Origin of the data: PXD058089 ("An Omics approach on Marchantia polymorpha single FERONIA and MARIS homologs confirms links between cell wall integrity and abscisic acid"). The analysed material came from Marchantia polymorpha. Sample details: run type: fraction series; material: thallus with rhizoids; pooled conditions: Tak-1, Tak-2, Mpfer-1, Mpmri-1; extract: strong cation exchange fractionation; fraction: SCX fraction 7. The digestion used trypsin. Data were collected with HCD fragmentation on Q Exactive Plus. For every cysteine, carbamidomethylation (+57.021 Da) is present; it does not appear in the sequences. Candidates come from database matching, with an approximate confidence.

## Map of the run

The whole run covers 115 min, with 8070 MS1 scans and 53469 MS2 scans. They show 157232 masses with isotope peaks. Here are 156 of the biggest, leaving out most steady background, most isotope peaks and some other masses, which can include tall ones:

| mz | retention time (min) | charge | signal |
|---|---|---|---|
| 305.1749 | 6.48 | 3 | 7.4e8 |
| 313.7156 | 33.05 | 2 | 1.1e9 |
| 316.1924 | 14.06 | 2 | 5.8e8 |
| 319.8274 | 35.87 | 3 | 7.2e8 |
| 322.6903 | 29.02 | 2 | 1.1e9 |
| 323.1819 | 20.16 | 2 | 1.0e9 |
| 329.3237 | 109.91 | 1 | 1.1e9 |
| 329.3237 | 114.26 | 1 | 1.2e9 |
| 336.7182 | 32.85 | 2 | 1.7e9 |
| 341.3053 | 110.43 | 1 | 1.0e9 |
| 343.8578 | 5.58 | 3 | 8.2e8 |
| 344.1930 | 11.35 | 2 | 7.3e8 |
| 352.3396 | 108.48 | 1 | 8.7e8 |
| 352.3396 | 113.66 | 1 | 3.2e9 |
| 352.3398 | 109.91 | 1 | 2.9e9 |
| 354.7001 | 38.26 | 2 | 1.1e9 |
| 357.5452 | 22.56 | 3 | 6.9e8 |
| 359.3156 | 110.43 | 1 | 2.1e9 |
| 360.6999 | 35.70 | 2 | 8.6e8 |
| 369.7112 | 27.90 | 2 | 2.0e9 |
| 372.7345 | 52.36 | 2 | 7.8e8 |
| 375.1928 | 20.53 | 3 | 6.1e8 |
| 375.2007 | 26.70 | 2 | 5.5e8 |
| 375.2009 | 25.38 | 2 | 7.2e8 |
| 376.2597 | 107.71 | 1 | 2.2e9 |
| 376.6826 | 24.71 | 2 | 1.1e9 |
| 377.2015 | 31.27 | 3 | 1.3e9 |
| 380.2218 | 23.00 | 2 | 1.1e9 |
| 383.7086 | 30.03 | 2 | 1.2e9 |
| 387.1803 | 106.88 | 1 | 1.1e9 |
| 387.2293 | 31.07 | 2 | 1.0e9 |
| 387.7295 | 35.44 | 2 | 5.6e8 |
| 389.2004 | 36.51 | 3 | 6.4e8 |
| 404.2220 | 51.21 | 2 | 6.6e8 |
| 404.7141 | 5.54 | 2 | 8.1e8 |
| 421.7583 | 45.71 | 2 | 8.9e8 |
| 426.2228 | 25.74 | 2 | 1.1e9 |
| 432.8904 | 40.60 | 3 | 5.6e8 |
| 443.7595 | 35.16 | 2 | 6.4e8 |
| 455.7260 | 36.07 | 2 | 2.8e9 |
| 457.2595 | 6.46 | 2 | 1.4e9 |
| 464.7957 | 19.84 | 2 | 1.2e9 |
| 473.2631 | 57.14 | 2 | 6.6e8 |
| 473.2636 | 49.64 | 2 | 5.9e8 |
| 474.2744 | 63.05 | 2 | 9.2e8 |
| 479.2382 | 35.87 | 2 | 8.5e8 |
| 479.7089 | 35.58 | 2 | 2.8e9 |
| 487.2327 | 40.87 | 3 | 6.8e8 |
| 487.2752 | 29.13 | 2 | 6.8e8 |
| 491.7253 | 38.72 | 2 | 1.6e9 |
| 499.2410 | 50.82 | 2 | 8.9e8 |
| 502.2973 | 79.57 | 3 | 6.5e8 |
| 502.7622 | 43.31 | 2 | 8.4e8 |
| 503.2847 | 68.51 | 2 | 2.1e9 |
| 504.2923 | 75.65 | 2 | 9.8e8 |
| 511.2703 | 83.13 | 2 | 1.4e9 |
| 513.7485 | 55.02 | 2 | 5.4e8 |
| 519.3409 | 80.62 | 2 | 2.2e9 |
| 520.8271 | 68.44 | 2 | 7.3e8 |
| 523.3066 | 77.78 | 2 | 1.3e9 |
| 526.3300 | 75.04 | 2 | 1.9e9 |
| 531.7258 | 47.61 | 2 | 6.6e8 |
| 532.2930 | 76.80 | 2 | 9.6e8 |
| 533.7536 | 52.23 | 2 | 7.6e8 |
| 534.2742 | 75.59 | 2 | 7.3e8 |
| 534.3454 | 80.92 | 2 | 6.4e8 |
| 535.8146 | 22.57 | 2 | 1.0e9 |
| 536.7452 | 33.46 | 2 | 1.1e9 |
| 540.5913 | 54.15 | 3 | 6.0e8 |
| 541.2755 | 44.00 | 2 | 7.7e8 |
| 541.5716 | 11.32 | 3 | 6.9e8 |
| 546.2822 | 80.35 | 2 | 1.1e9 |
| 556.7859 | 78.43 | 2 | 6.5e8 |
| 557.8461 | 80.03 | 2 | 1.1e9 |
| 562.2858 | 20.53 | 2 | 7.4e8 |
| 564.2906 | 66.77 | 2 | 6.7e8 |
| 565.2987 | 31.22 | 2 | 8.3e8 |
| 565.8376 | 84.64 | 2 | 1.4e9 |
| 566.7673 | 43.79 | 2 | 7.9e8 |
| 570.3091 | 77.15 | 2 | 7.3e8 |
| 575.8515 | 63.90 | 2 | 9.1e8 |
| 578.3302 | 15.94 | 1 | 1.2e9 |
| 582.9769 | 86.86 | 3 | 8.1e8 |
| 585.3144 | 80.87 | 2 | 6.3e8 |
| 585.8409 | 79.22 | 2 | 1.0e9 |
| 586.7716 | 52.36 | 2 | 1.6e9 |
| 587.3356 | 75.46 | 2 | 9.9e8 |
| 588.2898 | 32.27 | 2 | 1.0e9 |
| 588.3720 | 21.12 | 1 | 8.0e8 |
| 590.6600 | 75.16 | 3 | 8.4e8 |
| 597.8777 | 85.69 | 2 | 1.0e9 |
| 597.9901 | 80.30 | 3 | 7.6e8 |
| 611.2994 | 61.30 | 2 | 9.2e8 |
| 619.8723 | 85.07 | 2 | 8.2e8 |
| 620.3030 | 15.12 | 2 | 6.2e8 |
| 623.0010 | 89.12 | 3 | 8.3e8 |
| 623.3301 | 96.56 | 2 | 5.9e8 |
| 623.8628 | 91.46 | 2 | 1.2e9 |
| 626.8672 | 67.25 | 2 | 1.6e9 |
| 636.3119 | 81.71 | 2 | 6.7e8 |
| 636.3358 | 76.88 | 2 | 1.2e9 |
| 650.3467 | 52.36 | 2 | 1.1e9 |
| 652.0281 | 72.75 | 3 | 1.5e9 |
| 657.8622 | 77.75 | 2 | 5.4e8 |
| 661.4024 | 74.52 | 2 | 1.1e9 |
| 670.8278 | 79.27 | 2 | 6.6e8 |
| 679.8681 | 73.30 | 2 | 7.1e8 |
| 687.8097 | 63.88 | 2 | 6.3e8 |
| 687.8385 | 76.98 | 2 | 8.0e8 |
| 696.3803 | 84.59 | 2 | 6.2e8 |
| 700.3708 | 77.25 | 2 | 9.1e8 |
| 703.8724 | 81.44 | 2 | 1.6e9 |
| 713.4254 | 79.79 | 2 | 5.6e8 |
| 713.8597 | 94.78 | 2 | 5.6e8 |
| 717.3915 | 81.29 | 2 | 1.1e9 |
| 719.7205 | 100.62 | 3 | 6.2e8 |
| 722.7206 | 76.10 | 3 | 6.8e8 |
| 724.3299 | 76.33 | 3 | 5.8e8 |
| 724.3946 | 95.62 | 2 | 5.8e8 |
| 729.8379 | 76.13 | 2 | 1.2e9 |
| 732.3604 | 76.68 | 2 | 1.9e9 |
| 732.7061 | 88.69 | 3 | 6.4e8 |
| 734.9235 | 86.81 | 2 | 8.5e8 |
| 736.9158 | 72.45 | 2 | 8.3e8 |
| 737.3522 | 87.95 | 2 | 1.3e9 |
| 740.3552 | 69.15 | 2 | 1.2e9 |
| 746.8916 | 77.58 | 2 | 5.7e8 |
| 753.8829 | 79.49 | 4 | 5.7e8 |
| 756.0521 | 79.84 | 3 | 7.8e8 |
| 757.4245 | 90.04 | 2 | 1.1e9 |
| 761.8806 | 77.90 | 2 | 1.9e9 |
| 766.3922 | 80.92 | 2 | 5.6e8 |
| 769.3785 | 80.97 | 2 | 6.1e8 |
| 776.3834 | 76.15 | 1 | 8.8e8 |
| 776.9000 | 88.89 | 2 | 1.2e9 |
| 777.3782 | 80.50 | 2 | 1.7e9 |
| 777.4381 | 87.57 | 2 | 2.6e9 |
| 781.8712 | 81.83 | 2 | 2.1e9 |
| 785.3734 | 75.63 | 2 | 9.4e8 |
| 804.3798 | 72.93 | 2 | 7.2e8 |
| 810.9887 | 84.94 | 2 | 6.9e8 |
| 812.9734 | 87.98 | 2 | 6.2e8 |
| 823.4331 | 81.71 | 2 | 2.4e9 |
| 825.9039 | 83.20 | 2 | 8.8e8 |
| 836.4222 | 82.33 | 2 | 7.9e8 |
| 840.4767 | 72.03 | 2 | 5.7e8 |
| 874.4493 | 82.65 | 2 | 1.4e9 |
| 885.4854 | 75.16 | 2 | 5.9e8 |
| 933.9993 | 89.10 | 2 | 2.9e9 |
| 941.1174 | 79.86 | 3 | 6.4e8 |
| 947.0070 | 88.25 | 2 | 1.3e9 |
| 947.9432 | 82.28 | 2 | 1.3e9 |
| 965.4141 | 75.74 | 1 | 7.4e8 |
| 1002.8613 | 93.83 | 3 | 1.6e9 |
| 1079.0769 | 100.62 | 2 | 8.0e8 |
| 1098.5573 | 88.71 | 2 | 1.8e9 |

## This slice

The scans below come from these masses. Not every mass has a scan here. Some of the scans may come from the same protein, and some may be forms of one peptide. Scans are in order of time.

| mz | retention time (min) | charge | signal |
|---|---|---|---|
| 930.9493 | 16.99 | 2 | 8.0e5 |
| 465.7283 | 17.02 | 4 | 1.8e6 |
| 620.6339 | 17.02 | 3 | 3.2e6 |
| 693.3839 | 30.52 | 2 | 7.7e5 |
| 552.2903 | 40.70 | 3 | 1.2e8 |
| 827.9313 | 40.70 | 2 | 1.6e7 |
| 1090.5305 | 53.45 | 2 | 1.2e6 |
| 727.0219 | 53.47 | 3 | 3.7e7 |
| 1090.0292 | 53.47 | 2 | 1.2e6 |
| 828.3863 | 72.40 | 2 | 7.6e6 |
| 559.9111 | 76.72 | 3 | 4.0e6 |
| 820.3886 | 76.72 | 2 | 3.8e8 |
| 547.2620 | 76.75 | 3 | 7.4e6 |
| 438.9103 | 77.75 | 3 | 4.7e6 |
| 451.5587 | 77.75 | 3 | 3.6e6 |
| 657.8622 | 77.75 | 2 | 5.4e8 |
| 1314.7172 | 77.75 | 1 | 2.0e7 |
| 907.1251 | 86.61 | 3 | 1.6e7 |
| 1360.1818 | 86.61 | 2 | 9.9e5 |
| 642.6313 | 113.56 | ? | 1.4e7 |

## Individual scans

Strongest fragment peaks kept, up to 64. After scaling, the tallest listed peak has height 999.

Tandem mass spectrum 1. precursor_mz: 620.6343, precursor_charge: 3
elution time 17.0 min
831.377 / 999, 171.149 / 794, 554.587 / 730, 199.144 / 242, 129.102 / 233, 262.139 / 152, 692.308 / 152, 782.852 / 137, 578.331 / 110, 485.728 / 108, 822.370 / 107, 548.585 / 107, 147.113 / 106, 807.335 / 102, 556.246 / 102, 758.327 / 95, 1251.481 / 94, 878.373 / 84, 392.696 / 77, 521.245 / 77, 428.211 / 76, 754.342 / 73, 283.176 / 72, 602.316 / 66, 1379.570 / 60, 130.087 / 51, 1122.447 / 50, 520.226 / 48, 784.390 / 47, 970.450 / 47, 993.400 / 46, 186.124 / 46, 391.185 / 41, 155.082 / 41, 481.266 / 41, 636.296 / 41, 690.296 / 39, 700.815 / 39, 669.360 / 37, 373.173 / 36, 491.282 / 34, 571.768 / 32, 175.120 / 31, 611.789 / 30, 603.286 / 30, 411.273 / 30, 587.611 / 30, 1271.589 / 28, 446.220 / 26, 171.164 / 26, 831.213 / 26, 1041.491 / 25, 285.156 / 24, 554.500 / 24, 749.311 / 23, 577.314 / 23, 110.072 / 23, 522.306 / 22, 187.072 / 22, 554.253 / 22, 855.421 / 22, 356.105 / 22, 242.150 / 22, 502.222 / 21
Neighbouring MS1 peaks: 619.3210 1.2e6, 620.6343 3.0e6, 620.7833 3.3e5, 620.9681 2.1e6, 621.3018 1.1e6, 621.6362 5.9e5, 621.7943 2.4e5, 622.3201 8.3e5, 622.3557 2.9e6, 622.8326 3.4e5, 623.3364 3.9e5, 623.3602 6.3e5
Interpretation: VVPGKKEEDADATEEDK
Match confidence: confident, 99%
Source protein: 40S ribosomal protein S8 (AXG93_4343s1180, A0A176VVF4)
Annotated peaks: 129.10 y1-H2O+, 130.09 y1-NH3+, 147.11 y1+, 155.08 int PG, 171.15 a2+, 186.12 int GK, 187.07 int DA, 199.14 b2+, 262.14 y2+, 283.18 int PGK, 373.17 y3-H2O+, 391.19 y3+, 411.27 int PGKK, 520.23 y4+, 554.59 y15+++, 587.61 y16+++, 669.36 int PGKKEE, 690.30 y12++, 692.31 y6+, 754.34 y13++, 782.85 y14++, 807.34 y7+, 822.37 y15-H2O++, 831.38 y15++, 878.37 y8+, 993.40 y9+, 1122.45 y10+, 1251.48 y11+, 1379.57 y12+

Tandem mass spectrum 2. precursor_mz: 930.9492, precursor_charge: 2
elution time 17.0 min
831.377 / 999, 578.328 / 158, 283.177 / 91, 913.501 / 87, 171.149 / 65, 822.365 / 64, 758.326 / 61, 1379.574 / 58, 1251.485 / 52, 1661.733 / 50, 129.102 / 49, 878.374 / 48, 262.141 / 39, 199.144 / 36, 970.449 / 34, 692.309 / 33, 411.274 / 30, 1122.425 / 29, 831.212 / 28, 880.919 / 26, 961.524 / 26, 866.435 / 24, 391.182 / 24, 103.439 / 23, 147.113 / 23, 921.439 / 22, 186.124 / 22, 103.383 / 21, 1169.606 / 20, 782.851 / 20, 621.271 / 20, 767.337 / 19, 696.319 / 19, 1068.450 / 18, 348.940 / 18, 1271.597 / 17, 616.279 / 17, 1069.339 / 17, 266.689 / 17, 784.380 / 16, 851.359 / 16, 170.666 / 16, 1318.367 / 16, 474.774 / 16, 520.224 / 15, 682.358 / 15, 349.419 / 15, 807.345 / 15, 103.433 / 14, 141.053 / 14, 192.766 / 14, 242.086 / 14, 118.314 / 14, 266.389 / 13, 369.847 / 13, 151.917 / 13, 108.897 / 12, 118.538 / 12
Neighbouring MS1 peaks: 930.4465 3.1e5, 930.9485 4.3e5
Interpretation: VVPGKKEEDADATEEDK picked at isotope +1
Match confidence: confident, 99%
Source protein: 40S ribosomal protein S8 (AXG93_4343s1180, A0A176VVF4)
Annotated peaks: 129.10 y1-H2O+, 147.11 y1+, 171.15 a2+, 186.12 int GK, 199.14 b2+, 262.14 y2+, 283.18 int PGK, 391.18 y3+, 411.27 int PGKK, 520.22 y4+, 621.27 y5+, 692.31 y6+, 782.85 y14++, 822.37 y15-H2O++, 831.38 y15++, 878.37 y8+, 880.92 y16++, 921.44 p-H2O++, 1251.49 y11+, 1379.57 y12+, 1661.73 y15+

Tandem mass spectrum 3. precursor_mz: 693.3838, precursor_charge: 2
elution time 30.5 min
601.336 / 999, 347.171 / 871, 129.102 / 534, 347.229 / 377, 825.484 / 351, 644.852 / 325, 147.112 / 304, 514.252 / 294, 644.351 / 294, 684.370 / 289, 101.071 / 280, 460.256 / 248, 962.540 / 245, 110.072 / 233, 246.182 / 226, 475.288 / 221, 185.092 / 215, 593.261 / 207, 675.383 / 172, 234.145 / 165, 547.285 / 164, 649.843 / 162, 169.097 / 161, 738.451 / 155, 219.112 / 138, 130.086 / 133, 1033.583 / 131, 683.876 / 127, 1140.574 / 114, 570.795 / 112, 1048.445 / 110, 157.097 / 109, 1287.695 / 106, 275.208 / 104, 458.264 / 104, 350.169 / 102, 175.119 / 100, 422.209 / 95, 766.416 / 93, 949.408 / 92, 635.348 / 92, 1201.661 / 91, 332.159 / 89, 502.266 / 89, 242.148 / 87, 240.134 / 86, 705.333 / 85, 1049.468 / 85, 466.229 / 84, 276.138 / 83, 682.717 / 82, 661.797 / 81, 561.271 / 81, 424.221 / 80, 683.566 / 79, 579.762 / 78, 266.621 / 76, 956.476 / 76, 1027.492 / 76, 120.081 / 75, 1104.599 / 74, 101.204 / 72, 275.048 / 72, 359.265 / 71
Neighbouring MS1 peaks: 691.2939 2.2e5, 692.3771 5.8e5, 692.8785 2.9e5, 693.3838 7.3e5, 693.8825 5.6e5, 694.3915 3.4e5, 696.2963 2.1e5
Interpretation: PSPAAHSGPGPAIVK
Match confidence: confident, 99%
Source protein: MI domain-containing protein (MARPO_0154s0021, A0A2R6W4L9)
Annotated peaks: 110.07 Imm-H, 129.10 y1-H2O+, 130.09 y1-NH3+, 147.11 y1+, 157.10 a2+, 169.10 int PA, 185.09 b2+, 240.13 int PAA, 246.18 y2+, 359.27 y3+, 424.22 b5+, 514.25 b12++, 561.27 b6+, 570.80 b13++, 601.34 y13++, 644.85 y14++, 684.37 p-H2O++, 705.33 b8+, 738.45 y8+, 825.48 y9+, 962.54 y10+, 1027.49 b12+, 1033.58 y11+, 1104.60 y12+, 1140.57 b13+, 1201.66 y13+

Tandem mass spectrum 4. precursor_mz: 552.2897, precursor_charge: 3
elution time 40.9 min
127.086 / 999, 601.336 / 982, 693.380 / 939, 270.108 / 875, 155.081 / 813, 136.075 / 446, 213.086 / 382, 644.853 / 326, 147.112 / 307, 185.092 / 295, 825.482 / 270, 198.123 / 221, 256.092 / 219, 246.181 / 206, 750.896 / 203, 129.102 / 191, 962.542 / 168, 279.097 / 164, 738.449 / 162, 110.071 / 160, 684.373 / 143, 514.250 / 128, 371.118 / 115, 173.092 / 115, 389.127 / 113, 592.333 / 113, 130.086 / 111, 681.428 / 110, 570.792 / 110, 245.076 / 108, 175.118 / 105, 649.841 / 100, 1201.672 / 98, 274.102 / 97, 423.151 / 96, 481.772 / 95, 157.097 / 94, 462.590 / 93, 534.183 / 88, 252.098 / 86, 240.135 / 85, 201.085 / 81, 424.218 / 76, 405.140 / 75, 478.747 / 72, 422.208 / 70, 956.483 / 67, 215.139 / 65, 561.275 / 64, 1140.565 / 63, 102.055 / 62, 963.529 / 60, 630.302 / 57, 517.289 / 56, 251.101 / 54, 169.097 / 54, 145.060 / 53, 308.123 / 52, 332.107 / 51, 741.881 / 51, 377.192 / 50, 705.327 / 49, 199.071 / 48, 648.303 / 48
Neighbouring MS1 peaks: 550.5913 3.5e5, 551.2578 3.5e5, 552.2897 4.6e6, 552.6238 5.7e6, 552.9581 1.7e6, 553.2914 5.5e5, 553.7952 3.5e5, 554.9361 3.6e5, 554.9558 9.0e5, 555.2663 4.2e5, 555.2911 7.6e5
Compared with scan 3, the neutral mass is about 269.09 Da heavier. Shared peaks include scan 3's y1+, y2+, y8+, y9+, y10+, y13+, y13++ and y14++.
Interpretation: GPDPSPAAHSGPGPAIVK
Match confidence: confident, 99%
Source protein: MI domain-containing protein (MARPO_0154s0021, A0A2R6W4L9)
Annotated peaks: 110.07 Imm-H, 127.09 a2+, 129.10 y1-H2O+, 130.09 y1-NH3+, 145.06 int SG, 147.11 y1+, 155.08 b2+, 157.10 int PS-CO, 169.10 int PA, 185.09 int PS, 213.09 int PD, 240.14 int PAA, 246.18 y2+, 252.10 b3-H2O+, 270.11 b3+, 377.19 int PAAH, 424.22 int PSPAA, 462.59 y15+++, 481.77 y10++, 517.29 y11++, 561.28 int PSPAAH, 592.33 y13-H2O++, 601.34 y13++, 644.85 y14++, 681.43 y7+, 684.37 y15-H2O++, 693.38 y15++, 738.45 y8+, 741.88 y16-H2O++, 750.90 y16++, 825.48 y9+, 962.54 y10+, 1201.67 y13+

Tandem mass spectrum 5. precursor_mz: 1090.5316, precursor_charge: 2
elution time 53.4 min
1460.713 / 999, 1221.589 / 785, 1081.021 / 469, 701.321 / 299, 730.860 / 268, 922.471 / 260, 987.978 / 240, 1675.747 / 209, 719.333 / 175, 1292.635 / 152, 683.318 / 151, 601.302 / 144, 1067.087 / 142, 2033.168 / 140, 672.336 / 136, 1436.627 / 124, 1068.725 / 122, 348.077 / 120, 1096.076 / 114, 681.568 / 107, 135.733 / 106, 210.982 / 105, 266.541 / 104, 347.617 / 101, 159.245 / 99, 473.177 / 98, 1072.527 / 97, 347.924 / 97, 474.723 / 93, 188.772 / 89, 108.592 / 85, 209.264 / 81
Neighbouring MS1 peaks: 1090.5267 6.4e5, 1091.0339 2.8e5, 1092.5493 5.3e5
Interpretation: FGPTTGGTPAAPSDHLAGSNAPR picked at isotope +1
Match confidence: probable, 90%
Source protein: MI domain-containing protein (MARPO_0154s0021, A0A2R6W4L9)
Annotated peaks: 601.30 y6+, 672.34 y7+, 701.32 b8-H2O+, 719.33 b8+, 730.86 y15++, 922.47 y9+, 987.98 y21++, 1081.02 p-H2O++, 1221.59 y12+, 1292.64 y13+, 1460.71 y15+

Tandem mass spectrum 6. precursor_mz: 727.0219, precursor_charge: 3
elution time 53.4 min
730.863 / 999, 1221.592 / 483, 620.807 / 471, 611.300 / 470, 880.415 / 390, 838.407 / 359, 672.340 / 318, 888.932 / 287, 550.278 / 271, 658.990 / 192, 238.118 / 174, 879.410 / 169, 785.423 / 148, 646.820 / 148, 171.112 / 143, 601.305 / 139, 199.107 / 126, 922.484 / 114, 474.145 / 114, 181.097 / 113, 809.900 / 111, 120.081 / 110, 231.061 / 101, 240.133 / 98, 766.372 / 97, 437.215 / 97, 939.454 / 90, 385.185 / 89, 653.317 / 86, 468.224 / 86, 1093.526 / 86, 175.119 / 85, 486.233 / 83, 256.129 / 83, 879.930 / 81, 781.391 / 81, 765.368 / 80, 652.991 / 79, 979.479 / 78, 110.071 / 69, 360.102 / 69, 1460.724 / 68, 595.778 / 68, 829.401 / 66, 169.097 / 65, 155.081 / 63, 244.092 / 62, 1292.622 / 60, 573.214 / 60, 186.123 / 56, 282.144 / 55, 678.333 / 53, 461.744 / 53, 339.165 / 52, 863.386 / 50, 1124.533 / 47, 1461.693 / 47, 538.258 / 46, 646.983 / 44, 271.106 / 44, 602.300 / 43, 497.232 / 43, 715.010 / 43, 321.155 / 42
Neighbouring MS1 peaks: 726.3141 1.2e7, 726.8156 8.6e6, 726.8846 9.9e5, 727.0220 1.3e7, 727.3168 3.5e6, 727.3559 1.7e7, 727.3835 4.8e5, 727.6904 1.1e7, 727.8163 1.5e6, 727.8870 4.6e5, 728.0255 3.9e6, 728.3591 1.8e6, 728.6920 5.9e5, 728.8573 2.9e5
Interpretation: FGPTTGGTPAAPSDHLAGSNAPR
Match confidence: confident, 99%
Source protein: MI domain-containing protein (MARPO_0154s0021, A0A2R6W4L9)
Annotated peaks: 110.07 Imm-H, 120.08 Imm-F, 155.08 int GP, 169.10 int PA, 171.11 int PT-CO, 175.12 y1+, 181.10 int PT-H2O, 199.11 int PT, 238.12 int GPT-H2O, 240.13 int PAA, 256.13 int GPT, 385.19 b4-H2O+, 437.22 int DHLA, 461.74 y9++, 486.23 b5-H2O+, 601.31 y6+, 602.30 y12-H2O++, 611.30 y12++, 646.82 y13++, 658.99 y21+++, 672.34 y7+, 730.86 y15++, 781.39 y16++, 785.42 y8+, 809.90 y17++, 829.40 y18-H2O++, 838.41 y18++, 879.93 y19-H2O++, 880.42 y19-NH3++, 888.93 y19++, 922.48 y9+, 939.45 y20++, 979.48 y21-NH3++, 1124.53 y11+, 1221.59 y12+, 1292.62 y13+, 1460.72 y15+
Probably co-isolated: DDENVNSQPFMR/2 at m/z 726.32, with 231.06 b2+, 360.10 b3+, 474.15 b4+, 550.28 y4+, 573.21 b5+, 678.33 y5+, 765.37 y6+, 879.41 y7+

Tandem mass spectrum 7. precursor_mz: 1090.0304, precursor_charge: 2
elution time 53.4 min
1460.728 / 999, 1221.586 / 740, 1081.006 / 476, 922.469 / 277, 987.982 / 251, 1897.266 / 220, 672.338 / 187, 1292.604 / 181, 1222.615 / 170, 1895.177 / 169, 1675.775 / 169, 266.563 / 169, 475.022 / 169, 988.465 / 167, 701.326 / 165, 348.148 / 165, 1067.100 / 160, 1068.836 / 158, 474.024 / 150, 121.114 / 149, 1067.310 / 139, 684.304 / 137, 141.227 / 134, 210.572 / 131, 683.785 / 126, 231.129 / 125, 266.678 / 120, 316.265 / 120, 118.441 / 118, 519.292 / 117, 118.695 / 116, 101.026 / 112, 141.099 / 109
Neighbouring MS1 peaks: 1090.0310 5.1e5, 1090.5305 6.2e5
Same neutral mass as scan 6, at another charge and at about the same time. Shared peaks include that scan's y7+, y9+, y12+, y13+ and y15+.
Interpretation: FGPTTGGTPAAPSDHLAGSNAPR
Match confidence: possible, 60%
Also possible: something unlisted [possible, 40%]
Source protein: MI domain-containing protein (MARPO_0154s0021, A0A2R6W4L9), if the peptide is right
Annotated peaks: 672.34 y7+, 701.33 b8-H2O+, 922.47 y9+, 987.98 y21++, 1081.01 p-H2O++, 1221.59 y12+, 1292.60 y13+, 1460.73 y15+, 1675.78 y18+

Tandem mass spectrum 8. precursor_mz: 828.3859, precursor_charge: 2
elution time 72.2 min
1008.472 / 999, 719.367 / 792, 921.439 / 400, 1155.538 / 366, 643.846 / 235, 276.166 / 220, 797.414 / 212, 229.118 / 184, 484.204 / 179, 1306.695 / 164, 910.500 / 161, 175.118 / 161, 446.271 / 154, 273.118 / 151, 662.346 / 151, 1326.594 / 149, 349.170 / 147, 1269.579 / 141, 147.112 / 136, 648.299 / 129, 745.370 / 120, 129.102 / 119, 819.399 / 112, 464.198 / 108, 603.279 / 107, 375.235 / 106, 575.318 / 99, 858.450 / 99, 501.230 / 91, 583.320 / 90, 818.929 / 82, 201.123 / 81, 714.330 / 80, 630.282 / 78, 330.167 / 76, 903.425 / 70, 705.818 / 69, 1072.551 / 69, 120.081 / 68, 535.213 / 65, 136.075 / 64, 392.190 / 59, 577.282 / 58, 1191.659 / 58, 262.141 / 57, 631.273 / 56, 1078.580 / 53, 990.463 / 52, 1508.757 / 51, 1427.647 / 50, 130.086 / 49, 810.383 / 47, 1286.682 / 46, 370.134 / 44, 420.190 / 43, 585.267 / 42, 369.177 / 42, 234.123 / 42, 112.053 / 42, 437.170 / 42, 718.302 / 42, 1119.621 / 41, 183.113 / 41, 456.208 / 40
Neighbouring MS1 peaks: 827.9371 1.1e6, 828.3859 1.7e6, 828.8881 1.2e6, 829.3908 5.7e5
Interpretation: LDTGNFSW[Oxidation]GSEAVTR
Match confidence: probable, 90%
Source protein: 40S ribosomal protein S8 (AXG93_4343s1180, A0A176VVF4)
Annotated peaks: 120.08 Imm-F, 175.12 y1+, 201.12 a2+, 229.12 b2+, 273.12 int TGN, 276.17 y2+, 330.17 b3+, 369.18 b4-H2O+, 375.24 y3+, 420.19 int TGNF, 446.27 y4+, 484.20 b5-NH3+, 501.23 b5+, 575.32 y5+, 630.28 b6-H2O+, 631.27 b6-NH3+, 648.30 b6+, 662.35 y6+, 705.82 y13-NH3++, 714.33 y13++, 718.30 b7-NH3+, 719.37 y7+, 903.43 y8-H2O+, 921.44 y8+, 990.46 y9-H2O+, 1008.47 y9+, 1155.54 y10+, 1269.58 y11+, 1326.59 y12+, 1427.65 y13+

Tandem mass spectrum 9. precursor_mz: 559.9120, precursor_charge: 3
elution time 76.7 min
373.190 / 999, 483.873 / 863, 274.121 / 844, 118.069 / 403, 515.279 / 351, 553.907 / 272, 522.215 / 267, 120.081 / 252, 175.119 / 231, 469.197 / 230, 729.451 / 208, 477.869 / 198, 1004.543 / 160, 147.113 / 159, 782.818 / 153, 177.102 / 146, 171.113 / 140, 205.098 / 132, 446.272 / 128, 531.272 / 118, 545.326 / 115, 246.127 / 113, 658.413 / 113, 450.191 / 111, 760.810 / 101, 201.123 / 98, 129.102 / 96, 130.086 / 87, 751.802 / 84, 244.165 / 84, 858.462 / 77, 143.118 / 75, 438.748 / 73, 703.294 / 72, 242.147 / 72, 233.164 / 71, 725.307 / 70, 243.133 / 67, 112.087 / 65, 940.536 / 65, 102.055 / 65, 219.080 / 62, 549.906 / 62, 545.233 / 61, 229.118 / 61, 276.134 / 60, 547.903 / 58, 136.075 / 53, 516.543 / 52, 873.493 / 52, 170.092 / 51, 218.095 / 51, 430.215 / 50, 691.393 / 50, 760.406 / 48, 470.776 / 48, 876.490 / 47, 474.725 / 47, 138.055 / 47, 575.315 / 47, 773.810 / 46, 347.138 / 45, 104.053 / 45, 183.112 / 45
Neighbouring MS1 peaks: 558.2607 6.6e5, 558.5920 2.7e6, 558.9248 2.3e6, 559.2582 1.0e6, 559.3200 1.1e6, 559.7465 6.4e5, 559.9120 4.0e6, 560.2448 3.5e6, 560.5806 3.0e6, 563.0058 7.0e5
Interpretation: LDTGNFSWGSEAVTR with a calcium ion in place of two protons (+37.947 Da); the site is not settled
Match confidence: unlikely, 30%
Also possible: IQSQDEDGEDDGKNK [unlikely, 10%]; something unlisted [possible, 60%]
Source protein: 40S ribosomal protein S8 (AXG93_4343s1180, A0A176VVF4), if the peptide is right
Annotated peaks (first sequence): 112.09 Imm-R-NH3, 120.08 Imm-F, 175.12 y1+, 201.12 a2+, 229.12 b2+, 446.27 y4+, 450.19 y12+++, 483.87 y13+++, 522.22 y14+++, 553.91 p-H2O+++, 725.31 y13++, 773.81 y14-H2O++, 782.82 y14++

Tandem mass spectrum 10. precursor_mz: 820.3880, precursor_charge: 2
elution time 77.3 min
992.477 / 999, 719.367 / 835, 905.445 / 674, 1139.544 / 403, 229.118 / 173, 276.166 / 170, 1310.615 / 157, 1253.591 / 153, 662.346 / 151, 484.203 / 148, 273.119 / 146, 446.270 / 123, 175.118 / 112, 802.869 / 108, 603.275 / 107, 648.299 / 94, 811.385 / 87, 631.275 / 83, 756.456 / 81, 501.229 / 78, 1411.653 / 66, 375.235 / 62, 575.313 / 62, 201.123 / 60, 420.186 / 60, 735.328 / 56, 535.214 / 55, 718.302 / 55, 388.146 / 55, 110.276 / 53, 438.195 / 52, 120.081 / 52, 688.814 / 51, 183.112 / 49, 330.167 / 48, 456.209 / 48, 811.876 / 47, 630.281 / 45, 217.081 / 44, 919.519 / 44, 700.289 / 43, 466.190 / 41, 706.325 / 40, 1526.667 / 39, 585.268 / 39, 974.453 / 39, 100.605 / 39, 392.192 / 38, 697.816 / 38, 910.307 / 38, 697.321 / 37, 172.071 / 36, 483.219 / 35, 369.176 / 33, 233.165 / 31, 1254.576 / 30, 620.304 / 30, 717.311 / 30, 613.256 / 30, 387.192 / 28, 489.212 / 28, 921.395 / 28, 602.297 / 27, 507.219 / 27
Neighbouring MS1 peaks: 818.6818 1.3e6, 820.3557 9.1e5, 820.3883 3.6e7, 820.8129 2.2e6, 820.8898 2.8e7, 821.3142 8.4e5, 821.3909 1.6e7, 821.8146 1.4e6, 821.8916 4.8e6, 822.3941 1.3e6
Compared with scan 8, the neutral mass is about 16.00 Da lighter. The peaks in common include scan 8's b6+, y1+, y2+, y3+, y4+, y5+, y6+ and y7+. Shifted by that mass: scan 8's y8+ to 905.45, y9+ to 992.48, y10+ to 1139.54, y11+ to 1253.59, y12+ to 1310.62.
Interpretation: LDTGNFSWGSEAVTR
Match confidence: confident, 99%
Source protein: 40S ribosomal protein S8 (AXG93_4343s1180, A0A176VVF4)
Annotated peaks: 120.08 Imm-F, 172.07 int GN, 175.12 y1+, 201.12 a2+, 217.08 int DT, 229.12 b2+, 273.12 int TGN, 276.17 y2+, 330.17 b3+, 369.18 b4-H2O+, 375.24 y3+, 387.19 b4+, 388.15 int DTGN, 420.19 int TGNF, 446.27 y4+, 483.22 b5-H2O+, 484.20 b5-NH3+, 501.23 b5+, 575.31 y5+, 620.30 a6+, 630.28 b6-H2O+, 631.28 b6-NH3+, 648.30 b6+, 662.35 y6+, 697.32 y13-H2O++, 697.82 y13-NH3++, 706.33 y13++, 717.31 b7-H2O+, 718.30 b7-NH3+, 719.37 y7+, 735.33 b7+, 811.39 p-H2O++, 811.88 p-NH3++, 905.45 y8+, 992.48 y9+, 1139.54 y10+, 1253.59 y11+, 1310.62 y12+, 1411.65 y13+, 1526.67 y14+

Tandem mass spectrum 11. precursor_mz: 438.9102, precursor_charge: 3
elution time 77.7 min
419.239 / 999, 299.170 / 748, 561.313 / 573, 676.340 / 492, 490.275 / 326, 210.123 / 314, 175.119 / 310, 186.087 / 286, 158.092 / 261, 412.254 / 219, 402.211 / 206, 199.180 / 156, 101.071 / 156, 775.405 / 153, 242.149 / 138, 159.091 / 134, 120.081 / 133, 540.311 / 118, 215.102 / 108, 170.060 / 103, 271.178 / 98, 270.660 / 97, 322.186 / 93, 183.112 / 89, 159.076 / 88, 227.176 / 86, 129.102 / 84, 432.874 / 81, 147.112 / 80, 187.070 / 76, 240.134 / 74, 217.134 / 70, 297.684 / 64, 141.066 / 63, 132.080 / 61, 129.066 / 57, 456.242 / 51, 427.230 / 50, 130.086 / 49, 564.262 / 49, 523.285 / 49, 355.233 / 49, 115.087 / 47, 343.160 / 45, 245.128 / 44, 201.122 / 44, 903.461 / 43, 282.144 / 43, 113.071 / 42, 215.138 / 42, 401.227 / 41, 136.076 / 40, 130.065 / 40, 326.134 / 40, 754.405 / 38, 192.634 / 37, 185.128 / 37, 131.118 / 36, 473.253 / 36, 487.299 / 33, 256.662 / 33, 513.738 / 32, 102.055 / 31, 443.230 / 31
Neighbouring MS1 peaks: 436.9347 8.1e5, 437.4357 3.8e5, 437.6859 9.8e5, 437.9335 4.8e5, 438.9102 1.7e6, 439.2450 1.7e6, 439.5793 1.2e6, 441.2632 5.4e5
Interpretation: NAIIQVDAAPFR
Match confidence: confident, 99%
Source protein: 40S ribosomal protein S8 (AXG93_4343s1180, A0A176VVF4)
Annotated peaks: 101.07 Imm-Q, 120.08 Imm-F, 158.09 a2+, 159.08 int DA-CO, 175.12 y1+, 185.13 int AI, 186.09 b2+, 187.07 int DA, 199.18 int II-CO, 210.12 y3++, 215.10 int VD, 217.13 int PF-CO, 227.18 int II, 240.13 int AAP, 242.15 int IQ, 245.13 int PF, 271.18 a3+, 282.14 b3-NH3+, 299.17 b3+, 322.19 y2+, 343.16 int QVD, 355.23 int IIQ, 401.23 y3-H2O+, 402.21 y3-NH3+, 412.25 b4+, 419.24 y3+, 443.23 y8-H2O++, 456.24 int IQVD, 473.25 y4-NH3+, 490.28 y4+, 523.29 b5-NH3+, 540.31 b5+, 561.31 y5+, 676.34 y6+, 754.41 b7+, 775.41 y7+, 903.46 y8+

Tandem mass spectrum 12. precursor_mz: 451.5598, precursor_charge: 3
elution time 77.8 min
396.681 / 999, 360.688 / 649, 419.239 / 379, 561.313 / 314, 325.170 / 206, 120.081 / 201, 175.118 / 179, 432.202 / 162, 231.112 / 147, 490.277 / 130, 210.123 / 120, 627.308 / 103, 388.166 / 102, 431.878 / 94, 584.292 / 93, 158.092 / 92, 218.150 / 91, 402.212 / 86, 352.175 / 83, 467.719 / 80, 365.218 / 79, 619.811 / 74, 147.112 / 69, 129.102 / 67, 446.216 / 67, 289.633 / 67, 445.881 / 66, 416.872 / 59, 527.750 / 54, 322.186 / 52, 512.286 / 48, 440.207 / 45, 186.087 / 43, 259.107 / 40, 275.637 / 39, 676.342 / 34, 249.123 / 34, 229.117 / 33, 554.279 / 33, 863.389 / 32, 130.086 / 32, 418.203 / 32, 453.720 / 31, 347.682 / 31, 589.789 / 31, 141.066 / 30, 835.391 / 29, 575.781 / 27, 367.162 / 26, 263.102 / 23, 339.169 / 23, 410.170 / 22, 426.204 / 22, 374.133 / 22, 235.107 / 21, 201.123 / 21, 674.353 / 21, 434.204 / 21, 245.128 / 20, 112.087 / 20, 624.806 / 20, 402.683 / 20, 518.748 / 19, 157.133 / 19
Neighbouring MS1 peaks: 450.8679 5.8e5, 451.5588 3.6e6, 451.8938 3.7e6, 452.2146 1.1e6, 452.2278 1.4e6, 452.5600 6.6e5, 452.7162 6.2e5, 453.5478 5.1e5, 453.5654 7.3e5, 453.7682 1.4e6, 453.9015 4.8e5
Compared with scan 11, this peptide measures about 37.95 Da heavier. Shared peaks include scan 11's b2+, y1+, y2+, y3+, y3++, y4+ and y5+.
Interpretation: NAIIQVDAAPFR, carrying a calcium ion in place of two protons (+37.947 Da) at an undetermined site
Match confidence: probable, 90%
Source protein: 40S ribosomal protein S8 (AXG93_4343s1180, A0A176VVF4)
Annotated peaks: 112.09 Imm-R-NH3, 120.08 Imm-F, 158.09 a2+, 175.12 y1+, 186.09 b2+, 210.12 y3++, 322.19 y2+, 402.21 y3-NH3+, 419.24 y3+, 445.88 p-NH3+++, 446.22 p-NH3+++ isotope, 490.28 y4+, 518.75 y9-H2O++, 527.75 y9++, 561.31 y5+, 575.78 y10-NH3++, 584.29 y10++, 619.81 y11++, 835.39 a8+, 863.39 b8+

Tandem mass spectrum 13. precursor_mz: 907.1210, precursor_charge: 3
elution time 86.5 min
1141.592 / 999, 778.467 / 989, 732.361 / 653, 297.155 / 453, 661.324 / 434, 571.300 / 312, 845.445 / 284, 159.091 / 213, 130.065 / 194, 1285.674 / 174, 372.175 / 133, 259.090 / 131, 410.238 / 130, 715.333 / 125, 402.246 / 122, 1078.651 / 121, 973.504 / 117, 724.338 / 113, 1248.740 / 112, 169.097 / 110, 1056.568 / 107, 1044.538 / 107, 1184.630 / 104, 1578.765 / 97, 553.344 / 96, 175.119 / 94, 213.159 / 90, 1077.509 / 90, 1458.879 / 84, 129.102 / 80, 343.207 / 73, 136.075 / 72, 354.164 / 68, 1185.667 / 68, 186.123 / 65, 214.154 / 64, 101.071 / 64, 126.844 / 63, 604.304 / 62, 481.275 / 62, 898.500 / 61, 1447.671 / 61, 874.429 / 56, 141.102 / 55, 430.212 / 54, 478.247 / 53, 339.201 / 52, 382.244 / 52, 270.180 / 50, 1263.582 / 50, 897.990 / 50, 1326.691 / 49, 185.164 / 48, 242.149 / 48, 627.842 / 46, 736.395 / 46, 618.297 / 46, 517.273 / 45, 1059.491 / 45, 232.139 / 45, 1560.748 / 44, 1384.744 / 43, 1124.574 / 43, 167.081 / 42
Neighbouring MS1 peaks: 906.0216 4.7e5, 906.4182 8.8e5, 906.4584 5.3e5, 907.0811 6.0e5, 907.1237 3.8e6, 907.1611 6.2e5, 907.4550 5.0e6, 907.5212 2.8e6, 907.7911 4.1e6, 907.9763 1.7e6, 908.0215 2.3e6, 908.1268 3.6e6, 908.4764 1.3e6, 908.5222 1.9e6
Interpretation: EELLGYKDEWTTLPAQIAGSDVQR
Match confidence: confident, 99%
Source protein: MI domain-containing protein (MARPO_0154s0021, A0A2R6W4L9)
Annotated peaks: 101.07 Imm-Q, 136.08 Imm-Y, 141.10 int PA-CO, 159.09 Imm-W, 169.10 int PA, 175.12 y1+, 214.15 int QI-CO, 242.15 int QI, 259.09 b2+, 297.16 int PAQ, 354.16 b3-H2O+, 372.18 b3+, 402.25 y3+, 410.24 int LPAQ, 478.25 y9-H2O++, 481.28 int PAQIA, 517.27 y4+, 571.30 y11++, 604.30 y5+, 627.84 y12++, 661.32 y6+, 715.33 y7-NH3+, 724.34 b12-H2O++, 732.36 y7+, 845.45 y8+, 973.50 y9+, 1044.54 y10+, 1059.49 b9-H2O+, 1077.51 b9+, 1124.57 y11-NH3+, 1141.59 y11+, 1263.58 b10+, 1447.67 b12-H2O+, 1560.75 b13-H2O+, 1578.77 b13+
Probably co-isolated: SGNPPLGLGLGGLQPLPAR/2 at m/z 907.52, with 343.21 y3+, 553.34 y5+, 736.40 b8+, 1248.74 y13+, 1458.88 y15+

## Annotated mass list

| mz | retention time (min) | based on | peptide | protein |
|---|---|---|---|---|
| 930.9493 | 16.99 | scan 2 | VVPGKKEEDADATEEDK picked at isotope +1 | 40S ribosomal protein S8 (A0A176VVF4) |
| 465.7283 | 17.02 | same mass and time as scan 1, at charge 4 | VVPGKKEEDADATEEDK | 40S ribosomal protein S8 (A0A176VVF4) |
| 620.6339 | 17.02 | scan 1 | VVPGKKEEDADATEEDK | 40S ribosomal protein S8 (A0A176VVF4) |
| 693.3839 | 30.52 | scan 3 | PSPAAHSGPGPAIVK | MI domain-containing protein (A0A2R6W4L9) |
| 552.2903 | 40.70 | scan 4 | GPDPSPAAHSGPGPAIVK | MI domain-containing protein (A0A2R6W4L9) |
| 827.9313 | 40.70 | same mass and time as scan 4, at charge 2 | GPDPSPAAHSGPGPAIVK | MI domain-containing protein (A0A2R6W4L9) |
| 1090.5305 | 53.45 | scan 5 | FGPTTGGTPAAPSDHLAGSNAPR picked at isotope +1 | MI domain-containing protein (A0A2R6W4L9) |
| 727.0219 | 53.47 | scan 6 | FGPTTGGTPAAPSDHLAGSNAPR | MI domain-containing protein (A0A2R6W4L9) |
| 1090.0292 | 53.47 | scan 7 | FGPTTGGTPAAPSDHLAGSNAPR (uncertain) | MI domain-containing protein (A0A2R6W4L9), if the peptide is right |
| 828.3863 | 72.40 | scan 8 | LDTGNFSW[Oxidation]GSEAVTR | 40S ribosomal protein S8 (A0A176VVF4) |
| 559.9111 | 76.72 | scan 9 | LDTGNFSWGSEAVTR + a calcium ion in place of two protons (+37.947 Da) (site open) (only a guess) | 40S ribosomal protein S8 (A0A176VVF4), if the peptide is right |
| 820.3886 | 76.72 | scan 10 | LDTGNFSWGSEAVTR | 40S ribosomal protein S8 (A0A176VVF4) |
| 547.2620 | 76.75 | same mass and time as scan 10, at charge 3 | LDTGNFSWGSEAVTR | 40S ribosomal protein S8 (A0A176VVF4) |
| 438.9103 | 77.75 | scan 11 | NAIIQVDAAPFR | 40S ribosomal protein S8 (A0A176VVF4) |
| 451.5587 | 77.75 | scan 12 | NAIIQVDAAPFR with a calcium ion in place of two protons (+37.947 Da) (unlocalised) | 40S ribosomal protein S8 (A0A176VVF4) |
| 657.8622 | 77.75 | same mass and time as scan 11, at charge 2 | NAIIQVDAAPFR | 40S ribosomal protein S8 (A0A176VVF4) |
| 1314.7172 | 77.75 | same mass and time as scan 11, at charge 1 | NAIIQVDAAPFR | 40S ribosomal protein S8 (A0A176VVF4) |
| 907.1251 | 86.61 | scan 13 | EELLGYKDEWTTLPAQIAGSDVQR | MI domain-containing protein (A0A2R6W4L9) |
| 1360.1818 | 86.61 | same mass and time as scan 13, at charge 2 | EELLGYKDEWTTLPAQIAGSDVQR | MI domain-containing protein (A0A2R6W4L9) |
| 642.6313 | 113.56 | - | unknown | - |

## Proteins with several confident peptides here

- Scans 1, 2, 8, 10, 11 and 12: 3 peptides of 40S ribosomal protein S8 (AXG93_4343s1180, A0A176VVF4). These scans cover residues 61-75, 100-111 and 128-144 of its 219 residues. Scan 9 may belong here too.
- Scans 3, 4, 5, 6 and 13: 4 peptides of MI domain-containing protein (MARPO_0154s0021, A0A2R6W4L9). These scans cover residues 49-71, 107-130 and 210-227 of its 868 residues. Scan 7 may belong here too.